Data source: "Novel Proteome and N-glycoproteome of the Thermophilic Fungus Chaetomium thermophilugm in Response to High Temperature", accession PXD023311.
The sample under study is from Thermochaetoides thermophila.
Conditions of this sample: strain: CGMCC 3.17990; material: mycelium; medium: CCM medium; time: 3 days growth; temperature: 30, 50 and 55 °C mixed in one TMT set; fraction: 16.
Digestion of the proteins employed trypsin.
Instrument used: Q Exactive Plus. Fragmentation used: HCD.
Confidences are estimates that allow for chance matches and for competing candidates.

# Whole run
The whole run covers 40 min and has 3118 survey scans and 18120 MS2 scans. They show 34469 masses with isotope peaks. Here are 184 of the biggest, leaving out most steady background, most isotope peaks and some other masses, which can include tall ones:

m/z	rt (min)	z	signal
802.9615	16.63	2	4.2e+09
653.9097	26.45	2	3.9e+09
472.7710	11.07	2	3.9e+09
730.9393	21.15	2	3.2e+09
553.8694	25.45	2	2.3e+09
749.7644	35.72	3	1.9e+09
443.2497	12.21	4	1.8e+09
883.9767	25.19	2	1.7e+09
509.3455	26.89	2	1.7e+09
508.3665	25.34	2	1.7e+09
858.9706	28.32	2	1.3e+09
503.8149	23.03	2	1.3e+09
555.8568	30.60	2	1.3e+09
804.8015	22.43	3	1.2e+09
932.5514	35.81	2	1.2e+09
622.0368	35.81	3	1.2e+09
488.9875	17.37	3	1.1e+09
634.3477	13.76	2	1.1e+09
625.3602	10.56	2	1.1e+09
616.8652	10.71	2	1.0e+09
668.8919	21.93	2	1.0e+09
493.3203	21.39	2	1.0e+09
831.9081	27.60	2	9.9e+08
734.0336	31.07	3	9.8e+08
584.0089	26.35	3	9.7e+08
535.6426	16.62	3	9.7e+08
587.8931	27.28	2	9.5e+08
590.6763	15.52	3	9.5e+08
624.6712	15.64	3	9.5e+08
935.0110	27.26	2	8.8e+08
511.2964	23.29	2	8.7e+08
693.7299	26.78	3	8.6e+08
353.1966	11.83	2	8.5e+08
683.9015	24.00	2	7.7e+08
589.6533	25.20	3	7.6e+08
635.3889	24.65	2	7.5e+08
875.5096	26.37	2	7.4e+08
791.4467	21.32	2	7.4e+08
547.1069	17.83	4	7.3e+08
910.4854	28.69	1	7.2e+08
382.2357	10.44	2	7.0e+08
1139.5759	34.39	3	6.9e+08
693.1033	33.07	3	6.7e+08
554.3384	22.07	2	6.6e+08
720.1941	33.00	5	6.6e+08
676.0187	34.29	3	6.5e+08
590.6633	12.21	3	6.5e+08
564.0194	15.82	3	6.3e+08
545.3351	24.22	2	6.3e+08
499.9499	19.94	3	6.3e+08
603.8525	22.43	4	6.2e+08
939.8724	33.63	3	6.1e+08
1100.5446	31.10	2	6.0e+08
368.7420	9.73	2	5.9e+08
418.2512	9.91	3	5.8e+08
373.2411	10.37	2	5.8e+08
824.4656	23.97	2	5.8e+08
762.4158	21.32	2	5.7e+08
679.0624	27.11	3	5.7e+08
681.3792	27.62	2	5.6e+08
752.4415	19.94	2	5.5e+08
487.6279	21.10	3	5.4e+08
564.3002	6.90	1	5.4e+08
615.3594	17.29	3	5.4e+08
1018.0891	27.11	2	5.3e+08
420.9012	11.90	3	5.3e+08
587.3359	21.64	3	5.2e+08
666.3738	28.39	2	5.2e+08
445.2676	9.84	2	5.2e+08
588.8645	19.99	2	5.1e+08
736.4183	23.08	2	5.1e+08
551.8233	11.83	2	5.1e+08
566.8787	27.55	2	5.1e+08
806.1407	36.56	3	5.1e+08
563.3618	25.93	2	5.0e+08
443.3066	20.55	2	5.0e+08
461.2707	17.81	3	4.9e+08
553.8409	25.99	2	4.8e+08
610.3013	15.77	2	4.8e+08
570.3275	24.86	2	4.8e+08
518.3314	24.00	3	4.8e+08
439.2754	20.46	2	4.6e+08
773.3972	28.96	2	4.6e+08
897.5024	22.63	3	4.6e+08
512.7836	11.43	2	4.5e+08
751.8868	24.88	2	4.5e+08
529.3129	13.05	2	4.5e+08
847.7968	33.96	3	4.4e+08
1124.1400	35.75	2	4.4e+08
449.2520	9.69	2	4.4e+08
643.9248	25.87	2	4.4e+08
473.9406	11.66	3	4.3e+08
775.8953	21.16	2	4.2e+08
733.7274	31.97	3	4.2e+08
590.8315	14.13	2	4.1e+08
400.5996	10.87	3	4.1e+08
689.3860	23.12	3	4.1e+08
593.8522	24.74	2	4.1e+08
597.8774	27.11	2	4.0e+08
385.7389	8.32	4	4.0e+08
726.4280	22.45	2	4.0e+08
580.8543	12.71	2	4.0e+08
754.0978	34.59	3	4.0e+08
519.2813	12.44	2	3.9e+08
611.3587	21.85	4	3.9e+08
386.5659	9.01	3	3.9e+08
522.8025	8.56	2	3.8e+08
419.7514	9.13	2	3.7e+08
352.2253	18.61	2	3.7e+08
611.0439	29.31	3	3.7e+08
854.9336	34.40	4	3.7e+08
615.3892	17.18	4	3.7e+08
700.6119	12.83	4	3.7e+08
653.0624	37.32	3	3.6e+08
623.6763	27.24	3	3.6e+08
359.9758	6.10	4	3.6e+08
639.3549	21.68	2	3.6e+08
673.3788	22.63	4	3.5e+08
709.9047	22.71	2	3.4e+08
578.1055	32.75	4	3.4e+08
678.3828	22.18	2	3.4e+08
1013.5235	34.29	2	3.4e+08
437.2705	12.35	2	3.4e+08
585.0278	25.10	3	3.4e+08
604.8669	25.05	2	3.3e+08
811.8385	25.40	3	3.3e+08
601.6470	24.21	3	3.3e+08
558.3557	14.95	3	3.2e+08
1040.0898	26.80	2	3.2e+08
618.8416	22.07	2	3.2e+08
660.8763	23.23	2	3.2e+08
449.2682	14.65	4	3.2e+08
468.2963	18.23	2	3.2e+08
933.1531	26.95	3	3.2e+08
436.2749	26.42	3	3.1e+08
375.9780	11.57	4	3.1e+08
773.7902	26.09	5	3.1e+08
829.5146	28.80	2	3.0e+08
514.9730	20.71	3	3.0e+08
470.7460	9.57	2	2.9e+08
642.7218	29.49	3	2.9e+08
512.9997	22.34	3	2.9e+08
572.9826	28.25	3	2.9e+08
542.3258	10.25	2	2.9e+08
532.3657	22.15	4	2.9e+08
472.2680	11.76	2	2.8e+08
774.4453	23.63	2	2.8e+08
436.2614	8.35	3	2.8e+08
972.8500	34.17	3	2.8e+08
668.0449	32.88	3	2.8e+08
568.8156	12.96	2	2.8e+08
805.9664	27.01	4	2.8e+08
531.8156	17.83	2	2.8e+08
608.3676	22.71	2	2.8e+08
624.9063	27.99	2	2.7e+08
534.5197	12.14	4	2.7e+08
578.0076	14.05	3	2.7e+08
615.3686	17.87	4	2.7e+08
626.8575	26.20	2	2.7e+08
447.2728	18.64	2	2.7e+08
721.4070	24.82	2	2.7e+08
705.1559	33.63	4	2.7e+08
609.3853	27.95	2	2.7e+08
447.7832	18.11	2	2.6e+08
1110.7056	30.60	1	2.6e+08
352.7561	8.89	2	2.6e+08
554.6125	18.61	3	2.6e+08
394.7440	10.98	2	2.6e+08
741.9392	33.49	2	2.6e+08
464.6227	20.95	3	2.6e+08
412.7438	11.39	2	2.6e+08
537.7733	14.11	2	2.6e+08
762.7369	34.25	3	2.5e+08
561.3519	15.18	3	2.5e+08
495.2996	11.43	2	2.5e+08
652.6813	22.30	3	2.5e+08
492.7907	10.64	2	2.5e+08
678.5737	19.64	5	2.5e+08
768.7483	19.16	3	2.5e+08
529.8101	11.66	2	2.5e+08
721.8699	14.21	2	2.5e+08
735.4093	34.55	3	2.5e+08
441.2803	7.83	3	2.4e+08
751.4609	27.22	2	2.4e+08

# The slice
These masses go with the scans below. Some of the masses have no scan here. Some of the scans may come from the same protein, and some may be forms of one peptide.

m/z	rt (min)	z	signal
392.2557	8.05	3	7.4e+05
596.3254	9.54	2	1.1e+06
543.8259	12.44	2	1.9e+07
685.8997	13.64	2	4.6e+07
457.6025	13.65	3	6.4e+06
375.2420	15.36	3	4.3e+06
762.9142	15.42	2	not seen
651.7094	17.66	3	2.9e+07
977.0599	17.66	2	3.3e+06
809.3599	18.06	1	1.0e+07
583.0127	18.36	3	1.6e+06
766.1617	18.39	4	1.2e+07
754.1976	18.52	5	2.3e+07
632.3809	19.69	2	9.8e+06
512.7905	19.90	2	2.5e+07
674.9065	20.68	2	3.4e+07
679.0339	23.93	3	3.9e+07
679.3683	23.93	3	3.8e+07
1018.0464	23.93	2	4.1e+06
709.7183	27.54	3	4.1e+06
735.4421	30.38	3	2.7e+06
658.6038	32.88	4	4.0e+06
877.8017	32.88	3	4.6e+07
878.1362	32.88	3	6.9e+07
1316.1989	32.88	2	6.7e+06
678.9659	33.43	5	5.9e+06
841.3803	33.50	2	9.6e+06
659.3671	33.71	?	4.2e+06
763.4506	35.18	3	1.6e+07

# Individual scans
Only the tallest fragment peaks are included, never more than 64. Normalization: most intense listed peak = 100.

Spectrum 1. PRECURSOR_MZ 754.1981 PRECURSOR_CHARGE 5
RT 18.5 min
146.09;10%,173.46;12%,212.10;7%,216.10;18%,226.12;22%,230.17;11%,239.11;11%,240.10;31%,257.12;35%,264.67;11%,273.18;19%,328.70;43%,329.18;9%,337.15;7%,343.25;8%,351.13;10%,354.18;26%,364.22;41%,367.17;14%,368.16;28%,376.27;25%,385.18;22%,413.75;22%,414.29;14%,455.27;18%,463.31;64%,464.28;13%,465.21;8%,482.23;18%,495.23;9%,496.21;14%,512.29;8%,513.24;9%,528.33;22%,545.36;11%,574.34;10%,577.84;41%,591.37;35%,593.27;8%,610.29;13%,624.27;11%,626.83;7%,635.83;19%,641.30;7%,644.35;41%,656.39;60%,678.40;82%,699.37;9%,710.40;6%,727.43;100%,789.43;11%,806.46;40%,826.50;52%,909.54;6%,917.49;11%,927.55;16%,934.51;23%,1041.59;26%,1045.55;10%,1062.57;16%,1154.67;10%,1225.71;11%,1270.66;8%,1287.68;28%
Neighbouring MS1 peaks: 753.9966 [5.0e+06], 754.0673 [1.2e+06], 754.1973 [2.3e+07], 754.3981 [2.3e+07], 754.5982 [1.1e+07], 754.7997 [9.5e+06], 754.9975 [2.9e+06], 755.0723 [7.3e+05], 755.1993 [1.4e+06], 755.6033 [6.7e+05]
Top candidate: not identified

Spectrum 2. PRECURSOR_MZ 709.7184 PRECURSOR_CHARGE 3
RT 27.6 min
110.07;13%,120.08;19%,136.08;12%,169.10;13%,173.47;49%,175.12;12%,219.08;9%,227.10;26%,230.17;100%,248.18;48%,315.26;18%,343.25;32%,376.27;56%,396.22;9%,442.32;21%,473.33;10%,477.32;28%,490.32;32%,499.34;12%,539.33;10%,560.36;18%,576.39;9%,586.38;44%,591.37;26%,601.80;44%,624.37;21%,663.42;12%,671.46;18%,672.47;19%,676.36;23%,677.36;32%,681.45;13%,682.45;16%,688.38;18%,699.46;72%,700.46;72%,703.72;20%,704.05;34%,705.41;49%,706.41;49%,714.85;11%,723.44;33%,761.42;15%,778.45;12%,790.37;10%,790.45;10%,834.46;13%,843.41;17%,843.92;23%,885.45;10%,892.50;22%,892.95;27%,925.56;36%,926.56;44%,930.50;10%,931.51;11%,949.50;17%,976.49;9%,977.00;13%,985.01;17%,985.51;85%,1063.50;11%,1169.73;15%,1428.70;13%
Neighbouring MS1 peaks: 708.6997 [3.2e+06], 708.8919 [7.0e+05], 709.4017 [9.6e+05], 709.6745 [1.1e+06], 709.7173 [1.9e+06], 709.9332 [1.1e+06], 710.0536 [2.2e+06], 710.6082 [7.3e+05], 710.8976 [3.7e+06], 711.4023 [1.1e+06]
Top candidate: none found

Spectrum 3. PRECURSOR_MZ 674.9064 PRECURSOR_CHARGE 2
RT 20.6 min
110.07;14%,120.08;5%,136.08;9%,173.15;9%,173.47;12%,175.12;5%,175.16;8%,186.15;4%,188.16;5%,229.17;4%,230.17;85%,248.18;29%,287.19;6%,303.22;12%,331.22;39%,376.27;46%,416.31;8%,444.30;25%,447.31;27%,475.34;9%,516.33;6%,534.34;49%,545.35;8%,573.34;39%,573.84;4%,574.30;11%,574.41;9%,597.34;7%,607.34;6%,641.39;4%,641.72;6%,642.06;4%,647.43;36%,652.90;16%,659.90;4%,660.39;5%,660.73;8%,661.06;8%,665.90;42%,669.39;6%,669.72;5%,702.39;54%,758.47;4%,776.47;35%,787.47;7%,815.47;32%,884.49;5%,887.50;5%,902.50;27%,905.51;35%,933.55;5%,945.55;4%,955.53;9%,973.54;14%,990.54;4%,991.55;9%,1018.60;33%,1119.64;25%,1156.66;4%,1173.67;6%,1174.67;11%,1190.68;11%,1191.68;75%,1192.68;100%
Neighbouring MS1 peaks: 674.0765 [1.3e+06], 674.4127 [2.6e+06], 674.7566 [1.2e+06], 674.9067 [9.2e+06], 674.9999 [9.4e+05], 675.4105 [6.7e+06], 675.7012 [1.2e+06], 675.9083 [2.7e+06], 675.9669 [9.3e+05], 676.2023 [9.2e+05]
Top candidate: [+229.1629]-TLEELSAK[+229.1629]
Match probability: 99%
Fragment assignments: 230.17 is cleaved tag, 303.22 is a1, 331.22 is b1, 376.27 is y1, 416.31 is a2, 444.30 is b2, 447.31 is y2, 534.34 is y3, 545.35 is a3, 573.34 is b3, 647.43 is y4, 665.90 is precursor-H2O 2+, 702.39 is b4, 758.47 is y5-H2O, 776.47 is y5, 787.47 is a5, 815.47 is b5, 884.49 is b6-H2O, 887.50 is y6-H2O, 902.50 is b6, 905.51 is y6, 945.55 is a7, 955.53 is b7-H2O, 973.54 is b7, 1018.60 is y7

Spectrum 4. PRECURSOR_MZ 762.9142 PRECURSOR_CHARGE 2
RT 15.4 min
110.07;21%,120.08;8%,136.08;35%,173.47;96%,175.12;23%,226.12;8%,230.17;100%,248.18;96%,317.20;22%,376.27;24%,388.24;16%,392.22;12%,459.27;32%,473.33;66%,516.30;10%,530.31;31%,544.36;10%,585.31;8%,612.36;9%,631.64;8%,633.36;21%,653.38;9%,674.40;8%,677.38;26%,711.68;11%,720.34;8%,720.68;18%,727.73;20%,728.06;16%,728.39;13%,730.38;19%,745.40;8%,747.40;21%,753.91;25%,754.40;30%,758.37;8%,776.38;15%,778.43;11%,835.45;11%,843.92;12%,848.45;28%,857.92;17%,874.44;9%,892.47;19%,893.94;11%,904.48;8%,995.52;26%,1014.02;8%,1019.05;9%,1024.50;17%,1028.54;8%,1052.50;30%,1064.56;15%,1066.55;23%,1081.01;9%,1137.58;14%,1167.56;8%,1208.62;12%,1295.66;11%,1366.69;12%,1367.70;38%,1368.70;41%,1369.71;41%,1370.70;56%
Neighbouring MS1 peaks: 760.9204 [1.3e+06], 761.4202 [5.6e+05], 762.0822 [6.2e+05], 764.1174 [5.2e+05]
Top candidate: [+229.1629]-SAAAFTNC[+57.0215]PK[+229.1629]
Match probability: 99%
Fragment assignments: 120.08 is imm. F, 230.17 is cleaved tag, 317.20 is b1, 376.27 is y1, 388.24 is b2, 459.27 is b3, 473.33 is y2, 530.31 is b4, 633.36 is y3, 677.38 is b5, 747.40 is y4, 753.91 is precursor-H2O 2+, 754.40 is precursor-NH3 2+, 778.43 is b6, 848.45 is y5, 892.47 is b7, 995.52 is y6, 1024.50 is a8, 1052.50 is b8, 1066.55 is y7, 1137.58 is y8, 1208.62 is y9

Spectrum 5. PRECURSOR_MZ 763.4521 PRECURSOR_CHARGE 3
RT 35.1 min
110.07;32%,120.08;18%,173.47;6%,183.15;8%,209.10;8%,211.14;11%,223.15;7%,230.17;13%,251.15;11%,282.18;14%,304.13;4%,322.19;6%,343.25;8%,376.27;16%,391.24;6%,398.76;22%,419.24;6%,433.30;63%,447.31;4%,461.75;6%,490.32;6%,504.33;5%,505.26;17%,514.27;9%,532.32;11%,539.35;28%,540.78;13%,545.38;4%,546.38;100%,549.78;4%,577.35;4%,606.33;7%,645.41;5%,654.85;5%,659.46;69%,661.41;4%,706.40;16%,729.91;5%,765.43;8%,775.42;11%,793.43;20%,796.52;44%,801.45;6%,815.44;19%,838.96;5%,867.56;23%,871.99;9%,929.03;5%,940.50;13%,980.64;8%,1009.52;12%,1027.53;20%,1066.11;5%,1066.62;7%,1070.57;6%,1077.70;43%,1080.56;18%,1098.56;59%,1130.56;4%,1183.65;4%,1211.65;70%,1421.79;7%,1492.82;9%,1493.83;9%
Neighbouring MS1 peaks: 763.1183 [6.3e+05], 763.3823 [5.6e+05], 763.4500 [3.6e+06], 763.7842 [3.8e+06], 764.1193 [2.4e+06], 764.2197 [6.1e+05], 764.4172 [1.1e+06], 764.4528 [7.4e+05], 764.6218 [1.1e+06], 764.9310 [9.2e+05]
Top candidate: [+229.1629]-LFSESFSALPLAHLIGK[+229.1629]
Match probability: 99%
Fragment assignments: 110.07 is imm. H, 120.08 is imm. F, 183.15 is LP-CO internal, 209.10 is AH internal, 211.14 is LP internal, 223.15 is HL-CO internal, 230.17 is cleaved tag, 251.15 is HL internal, 282.18 is ALP internal, 322.19 is LAH internal, 343.25 is b1, 376.27 is y1, 398.76 is y5 2+, 419.24 is PLAH internal, 433.30 is y2, 490.32 is b2, 532.32 is PLAHL internal, 539.35 is y8 2+, 546.38 is y3, 577.35 is b3, 645.41 is PLAHLI internal, 659.46 is y4, 706.40 is b4, 765.43 is a5, 775.42 is b5-H2O, 793.43 is b5, 796.52 is y5, 815.44 is b13 2+, 867.56 is y6, 871.99 is b14 2+, 940.50 is b6, 980.64 is y7, 1009.52 is b7-H2O, 1027.53 is b7, 1070.57 is a8, 1077.70 is y8, 1080.56 is b8-H2O, 1098.56 is b8, 1183.65 is a9, 1211.65 is b9, 1421.79 is b11, 1492.82 is b12, 1493.83 is b12 13C

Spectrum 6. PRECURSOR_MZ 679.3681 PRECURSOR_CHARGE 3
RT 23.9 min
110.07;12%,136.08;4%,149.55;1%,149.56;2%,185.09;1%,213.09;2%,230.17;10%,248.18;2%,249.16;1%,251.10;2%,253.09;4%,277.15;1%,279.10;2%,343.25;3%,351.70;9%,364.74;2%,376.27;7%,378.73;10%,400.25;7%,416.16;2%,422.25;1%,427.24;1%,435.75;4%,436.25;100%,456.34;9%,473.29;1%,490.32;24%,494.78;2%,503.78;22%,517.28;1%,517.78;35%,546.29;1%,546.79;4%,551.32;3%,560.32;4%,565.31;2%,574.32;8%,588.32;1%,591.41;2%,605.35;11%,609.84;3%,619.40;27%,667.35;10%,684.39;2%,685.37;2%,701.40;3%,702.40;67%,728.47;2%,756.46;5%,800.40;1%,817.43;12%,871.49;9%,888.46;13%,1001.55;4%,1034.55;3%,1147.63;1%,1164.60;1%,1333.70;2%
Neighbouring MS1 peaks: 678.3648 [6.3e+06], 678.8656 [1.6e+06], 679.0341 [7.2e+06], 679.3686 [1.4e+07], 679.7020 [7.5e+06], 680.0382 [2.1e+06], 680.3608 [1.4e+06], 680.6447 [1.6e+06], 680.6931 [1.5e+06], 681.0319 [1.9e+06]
Top candidate: [+229.1629]-LLYHDYLADPDNK[+229.1629] via the M+1 peak
Match probability: 99%
Fragment assignments: 110.07 is imm. H, 136.08 is imm. Y, 185.09 is DP-CO internal, 213.09 is DP internal, 230.17 is cleaved tag, 249.16 is LY-CO internal, 251.10 is DY-CO internal, 253.09 is HD internal, 277.15 is LY internal, 279.10 is DY internal, 343.25 is b1, 351.70 is y4 2+, 376.27 is y1, 378.73 is b4 2+, 416.16 is YHD internal, 427.24 is b5-H2O 2+, 436.25 is b5 2+, 456.34 is b2, 473.29 is y2-NH3, 490.32 is y2, 517.78 is b6 2+, 565.31 is b7-H2O 2+, 574.32 is b7 2+, 588.32 is y3-NH3, 591.41 is a3, 605.35 is y3, 609.84 is b8 2+, 619.40 is b3, 667.35 is b9 2+, 684.39 is y4-H2O, 685.37 is y4-NH3, 702.40 is y4, 728.47 is a4, 756.46 is b4, 800.40 is y5-NH3, 817.43 is y5, 871.49 is b5, 888.46 is y6, 1001.55 is y7, 1034.55 is b6, 1147.63 is b7, 1164.60 is y8, 1333.70 is b9

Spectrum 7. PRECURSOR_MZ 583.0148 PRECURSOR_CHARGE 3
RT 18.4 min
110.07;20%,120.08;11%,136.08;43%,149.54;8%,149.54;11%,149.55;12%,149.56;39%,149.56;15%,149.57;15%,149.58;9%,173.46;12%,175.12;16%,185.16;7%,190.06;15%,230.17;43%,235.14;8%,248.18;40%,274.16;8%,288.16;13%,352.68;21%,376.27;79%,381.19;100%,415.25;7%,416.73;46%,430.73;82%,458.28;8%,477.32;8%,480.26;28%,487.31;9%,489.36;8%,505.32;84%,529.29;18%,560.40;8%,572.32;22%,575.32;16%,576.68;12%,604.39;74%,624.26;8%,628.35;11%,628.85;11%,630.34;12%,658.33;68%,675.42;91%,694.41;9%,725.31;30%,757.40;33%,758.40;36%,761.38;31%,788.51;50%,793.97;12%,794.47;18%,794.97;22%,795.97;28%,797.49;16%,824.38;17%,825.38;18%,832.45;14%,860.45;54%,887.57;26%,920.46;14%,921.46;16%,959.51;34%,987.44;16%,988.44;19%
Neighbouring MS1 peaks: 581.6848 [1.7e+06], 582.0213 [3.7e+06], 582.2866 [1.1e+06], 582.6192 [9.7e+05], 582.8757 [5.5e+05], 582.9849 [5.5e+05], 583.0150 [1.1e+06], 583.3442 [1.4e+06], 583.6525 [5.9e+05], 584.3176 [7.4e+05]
Top candidate: [+229.1629]-LLSSEAEIADLK[+229.1629]
Match probability: 90%
Fragment assignments: 230.17 is cleaved tag, 376.27 is y1, 489.36 is y2, 604.39 is y3, 675.42 is y4, 788.51 is y5, 959.51 is b7

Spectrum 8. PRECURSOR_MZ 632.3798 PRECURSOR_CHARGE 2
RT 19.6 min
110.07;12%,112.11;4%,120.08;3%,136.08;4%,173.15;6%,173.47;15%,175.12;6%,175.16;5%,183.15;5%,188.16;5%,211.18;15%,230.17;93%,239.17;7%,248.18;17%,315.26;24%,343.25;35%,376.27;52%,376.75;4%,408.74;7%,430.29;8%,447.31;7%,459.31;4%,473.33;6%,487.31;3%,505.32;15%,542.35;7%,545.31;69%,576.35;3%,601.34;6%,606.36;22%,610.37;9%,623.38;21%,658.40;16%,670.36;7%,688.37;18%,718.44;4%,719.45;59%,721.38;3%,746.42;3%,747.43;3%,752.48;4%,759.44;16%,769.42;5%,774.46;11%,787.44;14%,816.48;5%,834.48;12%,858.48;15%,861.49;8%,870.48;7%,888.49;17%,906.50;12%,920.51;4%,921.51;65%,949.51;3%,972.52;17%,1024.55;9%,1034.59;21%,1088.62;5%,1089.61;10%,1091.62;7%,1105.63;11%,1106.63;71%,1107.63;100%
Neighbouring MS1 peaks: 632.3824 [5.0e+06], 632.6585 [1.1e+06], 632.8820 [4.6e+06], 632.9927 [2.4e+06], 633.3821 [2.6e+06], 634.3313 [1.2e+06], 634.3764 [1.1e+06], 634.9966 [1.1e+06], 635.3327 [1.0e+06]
Top candidate: [+229.1629]-ISDLTEK[+229.1629]
Match probability: 99%
Fragment assignments: 230.17 is cleaved tag, 315.26 is a1, 343.25 is b1, 376.27 is y1, 430.29 is b2, 487.31 is y2-H2O, 505.32 is y2, 545.31 is b3, 606.36 is y3, 623.38 is precursor-H2O 2+, 658.40 is b4, 719.45 is y4, 759.44 is b5, 834.48 is y5, 870.48 is b6-H2O, 888.49 is b6, 921.51 is y6

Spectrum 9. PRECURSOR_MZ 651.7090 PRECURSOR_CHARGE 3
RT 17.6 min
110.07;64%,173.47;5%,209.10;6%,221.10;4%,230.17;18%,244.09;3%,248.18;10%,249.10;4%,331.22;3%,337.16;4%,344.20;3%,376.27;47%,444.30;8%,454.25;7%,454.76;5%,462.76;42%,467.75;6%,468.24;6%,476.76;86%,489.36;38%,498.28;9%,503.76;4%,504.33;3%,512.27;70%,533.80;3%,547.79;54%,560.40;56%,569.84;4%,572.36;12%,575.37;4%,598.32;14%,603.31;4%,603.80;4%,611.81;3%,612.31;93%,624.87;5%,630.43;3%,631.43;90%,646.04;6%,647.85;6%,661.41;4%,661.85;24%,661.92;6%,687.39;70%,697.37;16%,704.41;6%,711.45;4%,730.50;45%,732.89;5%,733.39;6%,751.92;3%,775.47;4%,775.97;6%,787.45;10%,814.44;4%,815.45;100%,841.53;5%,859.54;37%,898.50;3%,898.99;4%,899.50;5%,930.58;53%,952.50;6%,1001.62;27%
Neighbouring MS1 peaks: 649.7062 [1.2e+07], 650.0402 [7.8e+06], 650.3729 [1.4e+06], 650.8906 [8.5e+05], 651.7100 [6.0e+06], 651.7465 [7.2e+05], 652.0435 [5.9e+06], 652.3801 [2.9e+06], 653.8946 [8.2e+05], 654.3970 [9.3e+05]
Top candidate: [+229.1629]-TLQDQHAAEVAALK[+229.1629]
Match probability: 99%
Fragment assignments: 110.07 is imm. H, 209.10 is HA internal, 230.17 is cleaved tag, 244.09 is QD internal, 331.22 is b1, 337.16 is QHA internal, 376.27 is y1, 444.30 is b2, 467.75 is b6-H2O 2+, 468.24 is b6-NH3 2+, 476.76 is b6 2+, 489.36 is y2, 503.76 is b7-NH3 2+, 512.27 is b7 2+, 547.79 is b8 2+, 560.40 is y3, 569.84 is y9 2+, 572.36 is b3, 603.31 is b9-H2O 2+, 603.80 is b9-NH3 2+, 612.31 is b9 2+, 624.87 is y10-H2O 2+, 631.43 is y4, 646.04 is precursor-NH3 3+, 661.85 is b10 2+, 687.39 is b4, 697.37 is b11 2+, 730.50 is y5, 732.89 is b12 2+, 733.39 is b12 2+ 13C, 787.45 is a5, 815.45 is b5, 841.53 is y6-H2O, 859.54 is y6, 930.58 is y7, 952.50 is b6, 1001.62 is y8

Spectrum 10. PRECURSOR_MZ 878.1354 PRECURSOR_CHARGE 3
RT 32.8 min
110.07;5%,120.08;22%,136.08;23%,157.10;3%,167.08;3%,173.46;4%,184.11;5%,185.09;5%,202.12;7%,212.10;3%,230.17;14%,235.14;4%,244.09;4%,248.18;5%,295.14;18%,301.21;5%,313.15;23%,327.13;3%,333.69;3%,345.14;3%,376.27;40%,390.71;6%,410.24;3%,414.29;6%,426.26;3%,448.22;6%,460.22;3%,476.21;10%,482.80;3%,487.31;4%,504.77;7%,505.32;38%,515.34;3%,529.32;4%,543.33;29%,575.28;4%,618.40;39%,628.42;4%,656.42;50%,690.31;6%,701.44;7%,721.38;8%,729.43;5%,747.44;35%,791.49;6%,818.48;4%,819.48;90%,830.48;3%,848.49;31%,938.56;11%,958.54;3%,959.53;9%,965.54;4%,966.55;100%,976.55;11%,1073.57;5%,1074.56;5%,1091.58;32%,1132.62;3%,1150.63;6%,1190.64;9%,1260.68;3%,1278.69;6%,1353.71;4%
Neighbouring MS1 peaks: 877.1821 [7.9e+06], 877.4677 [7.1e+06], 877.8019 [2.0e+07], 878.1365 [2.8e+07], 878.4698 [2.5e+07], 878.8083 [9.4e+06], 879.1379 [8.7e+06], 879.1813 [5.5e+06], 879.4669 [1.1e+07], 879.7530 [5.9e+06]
Top candidate: [+229.1629]-AIEIYFPSQYVDQTELEK[+229.1629] via the M+1 peak
Match probability: 99%
Fragment assignments: 120.08 is imm. F, 136.08 is imm. Y, 157.10 is PS-CO internal, 167.08 is PS-H2O internal, 185.09 is PS internal, 230.17 is cleaved tag, 244.09 is DQ internal, 295.14 is PSQ-H2O internal, 301.21 is b1, 313.15 is PSQ internal, 327.13 is DQT-H2O internal, 345.14 is DQT internal, 376.27 is y1, 414.29 is b2, 460.22 is FPSQ internal, 476.21 is PSQY internal, 487.31 is y2-H2O, 505.32 is y2, 515.34 is a3, 543.33 is b3, 575.28 is PSQYV internal, 618.40 is y3, 628.42 is a4, 656.42 is b4, 690.31 is PSQYVD internal, 729.43 is y4-H2O, 747.44 is y4, 791.49 is a5, 819.48 is b5, 830.48 is y5-H2O, 848.49 is y5, 938.56 is a6, 958.54 is y6-H2O, 959.53 is y6-NH3, 966.55 is b6, 976.55 is y6, 1073.57 is y7-H2O, 1074.56 is y7-H2O 13C, 1091.58 is y7, 1132.62 is b8-H2O, 1150.63 is b8, 1190.64 is y8, 1260.68 is b9-H2O, 1278.69 is b9, 1353.71 is y9

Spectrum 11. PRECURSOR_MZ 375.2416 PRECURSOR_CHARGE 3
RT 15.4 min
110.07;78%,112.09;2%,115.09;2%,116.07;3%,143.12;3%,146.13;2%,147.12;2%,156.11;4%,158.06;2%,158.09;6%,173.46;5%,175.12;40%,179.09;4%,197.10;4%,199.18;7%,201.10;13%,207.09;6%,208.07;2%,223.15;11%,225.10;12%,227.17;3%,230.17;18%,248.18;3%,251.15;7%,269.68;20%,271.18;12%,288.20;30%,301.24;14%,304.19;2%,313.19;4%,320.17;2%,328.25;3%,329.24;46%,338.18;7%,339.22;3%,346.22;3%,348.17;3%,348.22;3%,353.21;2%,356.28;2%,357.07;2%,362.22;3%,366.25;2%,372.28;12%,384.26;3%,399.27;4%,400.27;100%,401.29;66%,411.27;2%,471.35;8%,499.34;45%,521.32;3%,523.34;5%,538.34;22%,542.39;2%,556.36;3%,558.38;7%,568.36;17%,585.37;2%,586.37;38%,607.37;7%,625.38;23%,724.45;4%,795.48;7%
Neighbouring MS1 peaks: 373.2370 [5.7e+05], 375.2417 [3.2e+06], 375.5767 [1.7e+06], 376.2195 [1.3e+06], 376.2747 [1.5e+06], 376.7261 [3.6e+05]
Top candidate: [+229.1629]-VAVSHILR
Match probability: 99%
Fragment assignments: 110.07 is imm. H, 112.09 is imm. R-NH3, 158.09 is y1-NH3, 175.12 is y1, 197.10 is SH-CO internal, 199.18 is IL-CO internal, 207.09 is SH-H2O internal, 223.15 is HI-CO internal, 225.10 is SH internal, 227.17 is IL internal, 230.17 is cleaved tag, 251.15 is HI internal, 269.68 is y4 2+, 271.18 is y2-NH3, 288.20 is y2, 301.24 is a1, 304.19 is y5-H2O 2+, 313.19 is y5 2+, 320.17 is SHI-H2O internal, 329.24 is b1, 338.18 is SHI internal, 353.21 is b5-H2O 2+, 362.22 is b5 2+, 372.28 is a2, 384.26 is y3-NH3, 400.27 is b2, 401.29 is y3, 471.35 is a3, 499.34 is b3, 521.32 is y4-NH3, 538.34 is y4, 558.38 is a4, 568.36 is b4-H2O, 586.37 is b4, 607.37 is y5-H2O, 625.38 is y5, 724.45 is y6, 795.48 is y7

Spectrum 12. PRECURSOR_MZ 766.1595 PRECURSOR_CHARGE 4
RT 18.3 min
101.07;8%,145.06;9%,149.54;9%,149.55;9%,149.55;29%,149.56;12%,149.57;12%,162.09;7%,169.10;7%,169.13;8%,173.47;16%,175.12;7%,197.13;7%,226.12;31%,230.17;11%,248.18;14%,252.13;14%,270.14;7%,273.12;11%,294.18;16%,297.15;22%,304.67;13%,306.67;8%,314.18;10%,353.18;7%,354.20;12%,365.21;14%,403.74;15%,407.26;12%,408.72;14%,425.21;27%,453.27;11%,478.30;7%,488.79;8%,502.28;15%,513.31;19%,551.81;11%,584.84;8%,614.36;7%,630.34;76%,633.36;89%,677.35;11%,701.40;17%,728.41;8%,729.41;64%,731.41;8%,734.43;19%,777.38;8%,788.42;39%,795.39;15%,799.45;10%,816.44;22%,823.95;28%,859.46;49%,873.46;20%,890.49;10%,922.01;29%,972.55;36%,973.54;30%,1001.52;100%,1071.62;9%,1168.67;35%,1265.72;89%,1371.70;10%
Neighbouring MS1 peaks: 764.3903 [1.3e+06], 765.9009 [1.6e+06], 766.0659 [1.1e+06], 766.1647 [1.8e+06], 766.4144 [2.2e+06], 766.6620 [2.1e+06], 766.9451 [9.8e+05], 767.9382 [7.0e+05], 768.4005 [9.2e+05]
Top candidate: no confident match
Several fragments fit a peptide of similar m/z: [+229.1629]-NASQVSGQPATTPQAQPPVIASSTPLQR (4+, m/z 765.91): 175.12 is y1, 502.28 is b3, 513.31 is y4, 614.36 is y5, 630.34 is b4, 701.40 is y6, 729.41 is b5, 788.42 is y7, 816.44 is b6, 859.46 is y8, 873.46 is b7, 972.55 is y9, 1001.52 is b8, 1071.62 is y10, 1168.67 is y11, 1265.72 is y12, 1371.70 is b12

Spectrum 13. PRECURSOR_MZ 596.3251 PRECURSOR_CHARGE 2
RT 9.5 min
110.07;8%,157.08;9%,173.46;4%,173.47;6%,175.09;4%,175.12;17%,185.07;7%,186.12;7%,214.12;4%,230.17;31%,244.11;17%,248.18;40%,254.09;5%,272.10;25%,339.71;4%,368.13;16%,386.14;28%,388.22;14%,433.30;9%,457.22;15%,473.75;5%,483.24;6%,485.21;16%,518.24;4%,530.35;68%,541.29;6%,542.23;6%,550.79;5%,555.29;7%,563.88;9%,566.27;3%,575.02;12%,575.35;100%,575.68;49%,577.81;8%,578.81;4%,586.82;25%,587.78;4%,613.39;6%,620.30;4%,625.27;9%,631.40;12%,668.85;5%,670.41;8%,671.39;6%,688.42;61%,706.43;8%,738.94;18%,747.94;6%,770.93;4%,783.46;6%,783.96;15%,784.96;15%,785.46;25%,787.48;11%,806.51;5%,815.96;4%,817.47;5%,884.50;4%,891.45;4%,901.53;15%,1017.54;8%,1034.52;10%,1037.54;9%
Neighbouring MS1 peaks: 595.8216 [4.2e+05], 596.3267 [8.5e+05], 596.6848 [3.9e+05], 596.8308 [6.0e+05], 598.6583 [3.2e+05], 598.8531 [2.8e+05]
Top candidate: unknown

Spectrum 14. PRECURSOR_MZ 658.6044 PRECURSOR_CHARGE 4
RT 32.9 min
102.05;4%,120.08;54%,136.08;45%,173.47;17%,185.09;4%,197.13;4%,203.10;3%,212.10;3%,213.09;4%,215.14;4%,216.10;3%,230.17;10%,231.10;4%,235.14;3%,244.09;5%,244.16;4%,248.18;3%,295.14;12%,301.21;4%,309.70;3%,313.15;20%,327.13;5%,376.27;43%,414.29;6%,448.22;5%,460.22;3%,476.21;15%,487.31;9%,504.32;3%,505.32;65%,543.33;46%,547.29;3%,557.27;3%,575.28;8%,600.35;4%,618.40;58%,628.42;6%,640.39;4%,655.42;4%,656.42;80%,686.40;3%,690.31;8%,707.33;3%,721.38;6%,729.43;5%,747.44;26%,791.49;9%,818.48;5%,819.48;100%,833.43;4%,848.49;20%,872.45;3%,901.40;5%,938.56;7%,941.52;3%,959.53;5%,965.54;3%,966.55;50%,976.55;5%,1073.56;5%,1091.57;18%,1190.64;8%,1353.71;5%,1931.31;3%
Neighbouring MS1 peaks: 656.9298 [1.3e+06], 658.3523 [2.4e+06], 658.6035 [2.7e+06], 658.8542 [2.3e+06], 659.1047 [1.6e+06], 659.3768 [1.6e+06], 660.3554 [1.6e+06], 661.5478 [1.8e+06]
Top candidate: [+229.1629]-AIEIYFPSQYVDQTELEK[+229.1629]
Match probability: 99%
Fragment assignments: 102.05 is imm. E, 120.08 is imm. F, 136.08 is imm. Y, 185.09 is PS internal, 203.10 is TE-CO internal, 213.09 is TE-H2O internal, 216.10 is SQ internal, 230.17 is cleaved tag, 231.10 is TE internal, 244.09 is DQ internal, 244.16 is y2-H2O 2+, 295.14 is PSQ-H2O internal, 301.21 is b1, 309.70 is y3 2+, 313.15 is PSQ internal, 376.27 is y1, 414.29 is b2, 460.22 is FPSQ internal, 476.21 is PSQY internal, 487.31 is y2-H2O, 505.32 is y2, 543.33 is b3, 575.28 is PSQYV internal, 618.40 is y3, 628.42 is a4, 656.42 is b4, 690.31 is PSQYVD internal, 729.43 is y4-H2O, 747.44 is y4, 791.49 is a5, 819.48 is b5, 833.43 is y12 2+, 848.49 is y5, 938.56 is a6, 959.53 is y6-NH3, 966.55 is b6, 976.55 is y6, 1073.56 is y7-H2O, 1091.57 is y7, 1190.64 is y8, 1353.71 is y9

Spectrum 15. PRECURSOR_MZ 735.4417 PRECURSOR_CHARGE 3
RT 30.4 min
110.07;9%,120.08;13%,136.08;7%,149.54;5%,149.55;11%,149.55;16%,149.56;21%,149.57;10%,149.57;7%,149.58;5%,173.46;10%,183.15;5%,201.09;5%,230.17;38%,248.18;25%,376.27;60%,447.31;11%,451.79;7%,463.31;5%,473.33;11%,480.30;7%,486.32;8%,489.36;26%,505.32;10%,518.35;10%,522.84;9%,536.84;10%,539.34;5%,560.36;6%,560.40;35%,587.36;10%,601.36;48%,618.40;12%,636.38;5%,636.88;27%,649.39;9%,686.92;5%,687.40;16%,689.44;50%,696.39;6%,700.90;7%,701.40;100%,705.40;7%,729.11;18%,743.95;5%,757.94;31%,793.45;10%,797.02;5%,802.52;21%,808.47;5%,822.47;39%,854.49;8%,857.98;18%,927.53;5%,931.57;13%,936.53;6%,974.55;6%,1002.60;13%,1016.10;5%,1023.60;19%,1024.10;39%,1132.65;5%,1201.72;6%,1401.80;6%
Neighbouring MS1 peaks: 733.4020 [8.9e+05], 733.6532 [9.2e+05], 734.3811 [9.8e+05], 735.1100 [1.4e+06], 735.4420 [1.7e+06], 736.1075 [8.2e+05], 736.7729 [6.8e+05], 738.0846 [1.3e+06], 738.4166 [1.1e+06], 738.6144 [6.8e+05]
Top candidate: [+229.1629]-EK[+229.1629]VSGLEAEIEALK[+229.1629] via the M+1 peak
Match probability: 98%
Fragment assignments: 201.09 is EA internal, 230.17 is cleaved tag, 376.27 is y1, 451.79 is b4 2+, 480.30 is b5 2+, 489.36 is y2, 536.84 is b6 2+, 560.40 is y3, 601.36 is b7 2+, 636.88 is b8 2+, 689.44 is y4, 701.40 is b9 2+, 729.11 is precursor-H2O 3+, 757.94 is b10 2+, 802.52 is y5, 822.47 is b11 2+, 857.98 is b12 2+, 931.57 is y6, 1002.60 is y7, 1201.72 is b7, 1401.80 is b9

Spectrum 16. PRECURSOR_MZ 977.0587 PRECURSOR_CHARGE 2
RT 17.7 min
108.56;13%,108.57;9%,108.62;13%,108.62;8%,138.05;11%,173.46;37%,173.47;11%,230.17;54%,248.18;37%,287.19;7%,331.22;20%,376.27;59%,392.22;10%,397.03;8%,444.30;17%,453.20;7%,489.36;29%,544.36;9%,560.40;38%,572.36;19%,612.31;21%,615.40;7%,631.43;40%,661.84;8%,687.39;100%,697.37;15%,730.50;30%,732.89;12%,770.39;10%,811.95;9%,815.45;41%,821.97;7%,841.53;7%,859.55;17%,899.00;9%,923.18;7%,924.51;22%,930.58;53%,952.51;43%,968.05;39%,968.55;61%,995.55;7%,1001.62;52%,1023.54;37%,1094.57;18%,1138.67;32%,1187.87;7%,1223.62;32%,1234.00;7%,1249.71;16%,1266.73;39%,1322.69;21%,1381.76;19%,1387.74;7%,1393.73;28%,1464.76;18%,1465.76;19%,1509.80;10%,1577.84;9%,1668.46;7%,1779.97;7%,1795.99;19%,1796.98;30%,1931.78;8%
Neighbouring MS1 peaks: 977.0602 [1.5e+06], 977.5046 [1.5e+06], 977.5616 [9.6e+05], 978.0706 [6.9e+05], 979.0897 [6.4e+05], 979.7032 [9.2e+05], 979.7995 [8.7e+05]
Same neutral mass as scan 9, at another charge and at about the same time. The peaks in common include scan 9's y1, y2, y3, y4, y5, y6, y7 and y8.
Top candidate: [+229.1629]-TLQDQHAAEVAALK[+229.1629]
Match probability: 99%
Fragment assignments: 230.17 is cleaved tag, 331.22 is b1, 376.27 is y1, 444.30 is b2, 489.36 is y2, 544.36 is a3, 560.40 is y3, 572.36 is b3, 612.31 is b9 2+, 631.43 is y4, 661.84 is b10 2+, 687.39 is b4, 697.37 is b11 2+, 730.50 is y5, 732.89 is b12 2+, 811.95 is y13 2+, 815.45 is b5, 841.53 is y6-H2O, 859.55 is y6, 924.51 is a6, 930.58 is y7, 952.51 is b6, 968.05 is precursor-H2O 2+, 968.55 is precursor-NH3 2+, 995.55 is a7, 1001.62 is y8, 1023.54 is b7, 1094.57 is b8, 1138.67 is y9, 1223.62 is b9, 1249.71 is y10-NH3, 1266.73 is y10, 1322.69 is b10, 1381.76 is y11, 1393.73 is b11, 1464.76 is b12, 1465.76 is b12 13C, 1509.80 is y12, 1577.84 is b13

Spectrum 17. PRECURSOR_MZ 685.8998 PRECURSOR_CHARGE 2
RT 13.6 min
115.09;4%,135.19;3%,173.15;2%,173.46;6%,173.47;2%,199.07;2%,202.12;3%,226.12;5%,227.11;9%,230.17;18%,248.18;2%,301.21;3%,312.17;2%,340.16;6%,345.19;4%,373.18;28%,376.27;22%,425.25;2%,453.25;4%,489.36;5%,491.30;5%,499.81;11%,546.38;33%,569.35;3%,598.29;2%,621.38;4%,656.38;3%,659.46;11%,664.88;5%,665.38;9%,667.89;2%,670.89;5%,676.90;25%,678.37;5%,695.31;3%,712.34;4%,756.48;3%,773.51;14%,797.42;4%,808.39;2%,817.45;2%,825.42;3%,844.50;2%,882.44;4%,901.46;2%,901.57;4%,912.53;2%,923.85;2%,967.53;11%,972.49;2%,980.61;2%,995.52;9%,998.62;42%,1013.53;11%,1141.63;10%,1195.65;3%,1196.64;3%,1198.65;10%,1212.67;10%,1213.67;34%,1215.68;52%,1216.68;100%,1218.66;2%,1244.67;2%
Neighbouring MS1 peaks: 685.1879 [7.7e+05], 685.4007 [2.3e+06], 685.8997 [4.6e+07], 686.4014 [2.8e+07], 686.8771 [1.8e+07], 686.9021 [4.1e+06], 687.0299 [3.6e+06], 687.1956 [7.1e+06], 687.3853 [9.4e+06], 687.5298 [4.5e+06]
Top candidate: [+42.0106]-SSRPQNIGIK[+229.1629]
Match probability: 99%
Fragment assignments: 199.07 is b2-H2O, 230.17 is cleaved tag, 340.16 is PQN internal, 345.19 is a3, 373.18 is b3, 376.27 is y1, 453.25 is PQNI internal, 489.36 is y2, 491.30 is y7-NH3 2+, 499.81 is y7 2+, 546.38 is y3, 569.35 is y8-NH3 2+, 598.29 is b5, 621.38 is y9 2+, 659.46 is y4, 676.90 is precursor-H2O 2+, 695.31 is b6-NH3, 712.34 is b6, 756.48 is y5-NH3, 773.51 is y5, 797.42 is a7, 808.39 is b7-NH3, 825.42 is b7, 882.44 is b8, 901.57 is y6, 967.53 is a9, 995.52 is b9, 998.62 is y7

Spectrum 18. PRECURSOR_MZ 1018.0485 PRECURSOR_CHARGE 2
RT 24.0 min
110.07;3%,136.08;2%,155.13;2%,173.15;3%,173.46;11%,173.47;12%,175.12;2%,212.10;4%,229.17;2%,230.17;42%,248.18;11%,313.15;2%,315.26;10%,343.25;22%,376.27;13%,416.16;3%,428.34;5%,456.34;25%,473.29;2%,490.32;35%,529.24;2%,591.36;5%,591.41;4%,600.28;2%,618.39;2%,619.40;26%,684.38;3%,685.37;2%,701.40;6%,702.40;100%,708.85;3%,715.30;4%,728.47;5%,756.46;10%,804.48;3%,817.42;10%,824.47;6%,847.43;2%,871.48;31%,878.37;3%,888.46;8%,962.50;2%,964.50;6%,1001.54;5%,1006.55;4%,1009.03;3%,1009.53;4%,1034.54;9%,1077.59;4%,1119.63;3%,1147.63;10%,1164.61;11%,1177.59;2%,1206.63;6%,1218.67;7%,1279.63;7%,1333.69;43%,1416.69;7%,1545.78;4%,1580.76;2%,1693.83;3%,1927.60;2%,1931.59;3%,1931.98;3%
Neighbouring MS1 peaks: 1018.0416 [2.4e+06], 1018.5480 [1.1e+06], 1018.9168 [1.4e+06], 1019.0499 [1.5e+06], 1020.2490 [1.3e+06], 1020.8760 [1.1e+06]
Top candidate: [+229.1629]-LLYHDYLADPDNK[+229.1629]
Match probability: 99%
Fragment assignments: 110.07 is imm. H, 136.08 is imm. Y, 230.17 is cleaved tag, 315.26 is a1, 343.25 is b1, 376.27 is y1, 416.16 is YHD internal, 428.34 is a2, 456.34 is b2, 473.29 is y2-NH3, 490.32 is y2, 529.24 is LYHD internal, 591.41 is a3, 619.40 is b3, 684.38 is y4-H2O, 685.37 is y4-NH3, 702.40 is y4, 708.85 is y10 2+, 728.47 is a4, 756.46 is b4, 817.42 is y5, 871.48 is b5, 888.46 is y6, 1001.54 is y7, 1006.55 is a6, 1009.03 is precursor-H2O 2+, 1009.53 is precursor-NH3 2+, 1034.54 is b6, 1119.63 is a7, 1147.63 is b7, 1164.61 is y8, 1218.67 is b8, 1279.63 is y9, 1333.69 is b9, 1416.69 is y10, 1545.78 is b11

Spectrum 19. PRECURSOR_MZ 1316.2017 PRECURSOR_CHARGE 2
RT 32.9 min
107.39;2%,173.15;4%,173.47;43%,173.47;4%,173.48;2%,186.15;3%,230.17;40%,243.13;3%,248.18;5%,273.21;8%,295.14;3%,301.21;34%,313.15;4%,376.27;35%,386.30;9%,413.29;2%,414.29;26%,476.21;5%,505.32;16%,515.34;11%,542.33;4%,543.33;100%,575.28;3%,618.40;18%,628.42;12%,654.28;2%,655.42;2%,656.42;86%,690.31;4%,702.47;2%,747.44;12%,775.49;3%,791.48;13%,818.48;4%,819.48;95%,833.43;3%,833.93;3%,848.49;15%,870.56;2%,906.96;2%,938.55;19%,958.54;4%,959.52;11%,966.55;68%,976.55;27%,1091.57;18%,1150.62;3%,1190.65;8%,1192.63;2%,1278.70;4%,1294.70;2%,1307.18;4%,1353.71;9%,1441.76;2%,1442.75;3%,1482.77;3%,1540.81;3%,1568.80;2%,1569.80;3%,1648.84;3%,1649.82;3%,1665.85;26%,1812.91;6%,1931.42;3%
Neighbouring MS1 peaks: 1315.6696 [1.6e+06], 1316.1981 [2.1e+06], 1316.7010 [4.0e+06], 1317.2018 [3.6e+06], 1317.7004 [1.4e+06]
Same neutral mass as scan 14, in a different charge state and at about the same time. Shared peaks include that scan's y3, y4, y5, y6, y7, y8, y9 and y12 2+.
Top candidate: [+229.1629]-AIEIYFPSQYVDQTELEK[+229.1629]
Match probability: 99%
Fragment assignments: 230.17 is cleaved tag, 243.13 is IE internal, 273.21 is a1, 295.14 is PSQ-H2O internal, 301.21 is b1, 313.15 is PSQ internal, 376.27 is y1, 386.30 is a2, 414.29 is b2, 476.21 is PSQY internal, 505.32 is y2, 515.34 is a3, 543.33 is b3, 575.28 is PSQYV internal, 618.40 is y3, 628.42 is a4, 656.42 is b4, 690.31 is PSQYVD internal, 747.44 is y4, 791.48 is a5, 819.48 is b5, 833.43 is y12 2+, 833.93 is y12 2+ 13C, 848.49 is y5, 906.96 is y13 2+, 938.55 is a6, 958.54 is y6-H2O, 959.52 is y6-NH3, 966.55 is b6, 976.55 is y6, 1091.57 is y7, 1150.62 is b8, 1190.65 is y8, 1278.70 is b9, 1307.18 is precursor-H2O 2+, 1353.71 is y9, 1441.76 is b10, 1442.75 is b10 13C, 1540.81 is b11, 1568.80 is y11, 1569.80 is y11 13C, 1648.84 is y12-NH3, 1665.85 is y12, 1812.91 is y13

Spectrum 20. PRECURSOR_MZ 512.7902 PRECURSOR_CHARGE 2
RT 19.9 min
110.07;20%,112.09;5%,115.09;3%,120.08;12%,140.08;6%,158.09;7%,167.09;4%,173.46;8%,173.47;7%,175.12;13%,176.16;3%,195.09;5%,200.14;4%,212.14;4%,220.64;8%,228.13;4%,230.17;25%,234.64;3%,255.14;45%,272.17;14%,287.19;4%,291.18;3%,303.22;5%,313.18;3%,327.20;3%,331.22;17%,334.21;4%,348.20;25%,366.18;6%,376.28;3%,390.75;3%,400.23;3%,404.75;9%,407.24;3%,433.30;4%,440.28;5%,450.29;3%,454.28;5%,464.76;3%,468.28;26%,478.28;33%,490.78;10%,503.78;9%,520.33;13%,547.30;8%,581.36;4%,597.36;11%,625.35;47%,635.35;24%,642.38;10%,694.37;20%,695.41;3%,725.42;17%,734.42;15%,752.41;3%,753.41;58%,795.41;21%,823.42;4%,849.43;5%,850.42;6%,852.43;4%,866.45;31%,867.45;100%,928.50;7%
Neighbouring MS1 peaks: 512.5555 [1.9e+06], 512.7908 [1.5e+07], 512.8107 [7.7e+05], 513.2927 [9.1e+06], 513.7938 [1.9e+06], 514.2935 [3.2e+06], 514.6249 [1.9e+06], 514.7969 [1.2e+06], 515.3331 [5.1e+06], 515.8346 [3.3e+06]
Top candidate: none found

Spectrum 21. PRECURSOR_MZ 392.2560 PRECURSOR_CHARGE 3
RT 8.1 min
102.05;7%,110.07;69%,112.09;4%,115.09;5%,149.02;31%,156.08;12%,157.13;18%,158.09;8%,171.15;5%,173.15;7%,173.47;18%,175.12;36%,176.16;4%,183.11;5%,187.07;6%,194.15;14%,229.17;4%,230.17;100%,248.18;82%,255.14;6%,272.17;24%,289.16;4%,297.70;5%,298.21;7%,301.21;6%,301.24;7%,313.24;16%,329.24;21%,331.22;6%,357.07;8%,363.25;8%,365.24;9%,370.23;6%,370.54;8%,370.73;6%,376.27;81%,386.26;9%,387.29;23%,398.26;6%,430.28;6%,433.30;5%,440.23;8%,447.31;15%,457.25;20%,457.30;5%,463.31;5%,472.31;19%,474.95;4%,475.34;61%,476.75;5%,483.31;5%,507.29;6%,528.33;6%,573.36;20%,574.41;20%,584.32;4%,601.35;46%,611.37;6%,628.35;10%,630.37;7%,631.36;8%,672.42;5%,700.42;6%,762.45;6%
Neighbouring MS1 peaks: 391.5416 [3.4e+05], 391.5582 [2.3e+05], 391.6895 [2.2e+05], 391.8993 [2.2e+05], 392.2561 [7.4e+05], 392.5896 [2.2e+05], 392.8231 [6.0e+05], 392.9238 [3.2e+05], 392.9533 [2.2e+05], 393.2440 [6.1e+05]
Top candidate: [+229.1629]-VTNGVVK[+229.1629]
Match probability: 70%
Other contenders: another sequence or form (prob. 30%)
Fragment assignments: 230.17 is cleaved tag, 301.24 is a1, 329.24 is b1, 376.27 is y1, 430.28 is b2, 475.34 is y2, 573.36 is a4, 574.41 is y3, 584.32 is b4-NH3, 601.35 is b4, 672.42 is a5, 700.42 is b5

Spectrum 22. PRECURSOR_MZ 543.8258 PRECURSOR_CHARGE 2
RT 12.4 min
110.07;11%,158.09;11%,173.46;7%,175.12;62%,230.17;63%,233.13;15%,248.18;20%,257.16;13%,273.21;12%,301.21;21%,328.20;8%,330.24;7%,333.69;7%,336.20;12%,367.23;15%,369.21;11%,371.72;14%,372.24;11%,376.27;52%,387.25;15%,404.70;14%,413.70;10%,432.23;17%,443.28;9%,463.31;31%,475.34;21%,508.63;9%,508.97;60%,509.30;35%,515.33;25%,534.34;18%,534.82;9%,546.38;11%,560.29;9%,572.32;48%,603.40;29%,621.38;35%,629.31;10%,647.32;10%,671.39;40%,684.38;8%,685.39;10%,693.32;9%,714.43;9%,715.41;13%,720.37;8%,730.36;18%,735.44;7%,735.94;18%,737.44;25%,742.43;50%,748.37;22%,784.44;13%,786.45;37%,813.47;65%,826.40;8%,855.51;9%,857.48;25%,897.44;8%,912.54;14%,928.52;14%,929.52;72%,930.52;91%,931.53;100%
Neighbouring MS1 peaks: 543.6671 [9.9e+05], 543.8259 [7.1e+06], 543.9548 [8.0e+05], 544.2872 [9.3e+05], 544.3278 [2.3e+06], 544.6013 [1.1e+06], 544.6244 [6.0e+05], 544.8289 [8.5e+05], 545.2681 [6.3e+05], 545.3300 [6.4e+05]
Top candidate: [+229.1629]-AAAEVAAVR
Match probability: 99%
Fragment assignments: 158.09 is y1-NH3, 175.12 is y1, 230.17 is cleaved tag, 257.16 is y2-NH3, 273.21 is a1, 301.21 is b1, 328.20 is y3-NH3, 372.24 is b2, 443.28 is b3, 515.33 is y5, 534.82 is precursor-H2O 2+, 572.32 is b4, 671.39 is b5, 714.43 is a6, 715.41 is y7, 742.43 is b6, 786.45 is y8, 813.47 is b7, 912.54 is b8

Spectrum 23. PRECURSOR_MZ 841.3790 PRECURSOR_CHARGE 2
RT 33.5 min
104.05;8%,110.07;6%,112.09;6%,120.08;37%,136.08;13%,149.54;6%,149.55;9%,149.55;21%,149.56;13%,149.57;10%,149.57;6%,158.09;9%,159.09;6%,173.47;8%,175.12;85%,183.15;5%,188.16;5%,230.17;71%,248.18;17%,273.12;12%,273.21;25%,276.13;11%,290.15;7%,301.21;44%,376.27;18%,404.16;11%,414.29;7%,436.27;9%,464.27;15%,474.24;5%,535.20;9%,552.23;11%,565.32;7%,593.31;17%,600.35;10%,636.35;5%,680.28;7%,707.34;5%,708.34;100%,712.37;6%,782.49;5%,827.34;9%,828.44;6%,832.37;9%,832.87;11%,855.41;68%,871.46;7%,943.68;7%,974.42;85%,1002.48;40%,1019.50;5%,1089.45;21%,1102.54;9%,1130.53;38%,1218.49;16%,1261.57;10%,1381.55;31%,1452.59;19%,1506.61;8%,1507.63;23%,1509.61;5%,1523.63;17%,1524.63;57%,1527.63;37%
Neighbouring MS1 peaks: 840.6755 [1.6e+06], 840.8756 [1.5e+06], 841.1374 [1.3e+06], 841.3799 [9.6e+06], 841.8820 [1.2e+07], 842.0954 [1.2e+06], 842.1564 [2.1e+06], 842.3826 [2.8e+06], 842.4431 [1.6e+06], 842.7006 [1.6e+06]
Top candidate: [+229.1629]-AYEDFFQMMDR
Match probability: 99%
Fragment assignments: 104.05 is imm. M, 112.09 is imm. R-NH3, 120.08 is imm. F, 136.08 is imm. Y, 158.09 is y1-NH3, 175.12 is y1, 230.17 is cleaved tag, 273.12 is y2-NH3, 273.21 is a1, 276.13 is FQ internal, 290.15 is y2, 301.21 is b1, 404.16 is y3-NH3, 436.27 is a2, 464.27 is b2, 535.20 is y4-NH3, 552.23 is y4, 565.32 is a3, 593.31 is b3, 680.28 is y5, 708.34 is b4, 832.37 is precursor-H2O 2+, 832.87 is precursor-H2O 2+ 13C, 855.41 is b5, 974.42 is y7, 1002.48 is b6, 1089.45 is y8, 1102.54 is a7, 1130.53 is b7, 1218.49 is y9, 1261.57 is b8, 1381.55 is y10, 1507.63 is b10

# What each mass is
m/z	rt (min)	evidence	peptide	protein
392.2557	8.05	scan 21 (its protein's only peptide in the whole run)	[+229.1629]-VTNGVVK[+229.1629] (uncertain)	Translation initiation factor IF-2, mitochondrial (G0S2J5), if the peptide is right (rests on one peptide)
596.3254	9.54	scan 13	unlabelled	-
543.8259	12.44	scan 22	[+229.1629]-AAAEVAAVR	Uncharacterized protein (G0SAQ6)
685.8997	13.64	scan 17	[+42.0106]-SSRPQNIGIK[+229.1629]	Hydroxymethylglutaryl-CoA synthase (G0S8X1)
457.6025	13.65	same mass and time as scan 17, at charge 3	[+42.0106]-SSRPQNIGIK[+229.1629]	Hydroxymethylglutaryl-CoA synthase (G0S8X1)
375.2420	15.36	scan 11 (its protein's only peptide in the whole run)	[+229.1629]-VAVSHILR	G domain-containing protein (G0SFR6) (rests on one peptide)
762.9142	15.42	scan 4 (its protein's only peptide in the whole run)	[+229.1629]-SAAAFTNC[+57.0215]PK[+229.1629]	CID domain-containing protein (G0SF97) (rests on one peptide)
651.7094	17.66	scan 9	[+229.1629]-TLQDQHAAEVAALK[+229.1629]	Uncharacterized protein (G0SAQ6)
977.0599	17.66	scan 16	[+229.1629]-TLQDQHAAEVAALK[+229.1629]	Uncharacterized protein (G0SAQ6)
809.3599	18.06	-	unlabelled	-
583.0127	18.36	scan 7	[+229.1629]-LLSSEAEIADLK[+229.1629]	Uncharacterized protein (G0SAQ6)
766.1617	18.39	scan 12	unlabelled	-
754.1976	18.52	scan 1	unlabelled	-
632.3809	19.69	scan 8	[+229.1629]-ISDLTEK[+229.1629]	Uncharacterized protein (G0SAQ6)
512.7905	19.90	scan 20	unlabelled	-
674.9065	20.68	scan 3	[+229.1629]-TLEELSAK[+229.1629]	Uncharacterized protein (G0SAQ6)
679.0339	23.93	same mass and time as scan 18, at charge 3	[+229.1629]-LLYHDYLADPDNK[+229.1629]	Hydroxymethylglutaryl-CoA synthase (G0S8X1)
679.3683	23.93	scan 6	[+229.1629]-LLYHDYLADPDNK[+229.1629] via the M+1 peak	Hydroxymethylglutaryl-CoA synthase (G0S8X1)
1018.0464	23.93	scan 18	[+229.1629]-LLYHDYLADPDNK[+229.1629]	Hydroxymethylglutaryl-CoA synthase (G0S8X1)
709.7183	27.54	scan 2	unlabelled	-
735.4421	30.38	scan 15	[+229.1629]-EK[+229.1629]VSGLEAEIEALK[+229.1629] via the M+1 peak	Uncharacterized protein (G0SAQ6)
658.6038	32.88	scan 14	[+229.1629]-AIEIYFPSQYVDQTELEK[+229.1629]	Hydroxymethylglutaryl-CoA synthase (G0S8X1)
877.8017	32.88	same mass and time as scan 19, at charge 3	[+229.1629]-AIEIYFPSQYVDQTELEK[+229.1629]	Hydroxymethylglutaryl-CoA synthase (G0S8X1)
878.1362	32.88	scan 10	[+229.1629]-AIEIYFPSQYVDQTELEK[+229.1629] via the M+1 peak	Hydroxymethylglutaryl-CoA synthase (G0S8X1)
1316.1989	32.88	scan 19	[+229.1629]-AIEIYFPSQYVDQTELEK[+229.1629]	Hydroxymethylglutaryl-CoA synthase (G0S8X1)
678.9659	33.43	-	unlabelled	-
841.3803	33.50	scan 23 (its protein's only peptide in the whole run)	[+229.1629]-AYEDFFQMMDR	Alpha-1,2-mannosyltransferase-like protein (G0SFX3) (rests on one peptide)
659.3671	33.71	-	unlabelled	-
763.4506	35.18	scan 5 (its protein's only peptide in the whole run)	[+229.1629]-LFSESFSALPLAHLIGK[+229.1629]	Serine/threonine-protein phosphatase (G0S7H5) (rests on one peptide)

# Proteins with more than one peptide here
- Scans 3, 7, 8, 9, 15, 16 and 22: 6 peptides of Uncharacterized protein (CTHT_0043130, G0SAQ6, Chaetomium thermophilum). These scans cover residues 379-390, 400-406, 570-583, 913-926, 987-994 and 1111-1119 of its 1294 residues.
- Scans 6, 10, 14, 17, 18 and 19: 3 peptides of Hydroxymethylglutaryl-CoA synthase (CTHT_0043740, G0S8X1, Chaetomium thermophilum). These scans cover residues 2-29 and 300-312 of its 483 residues.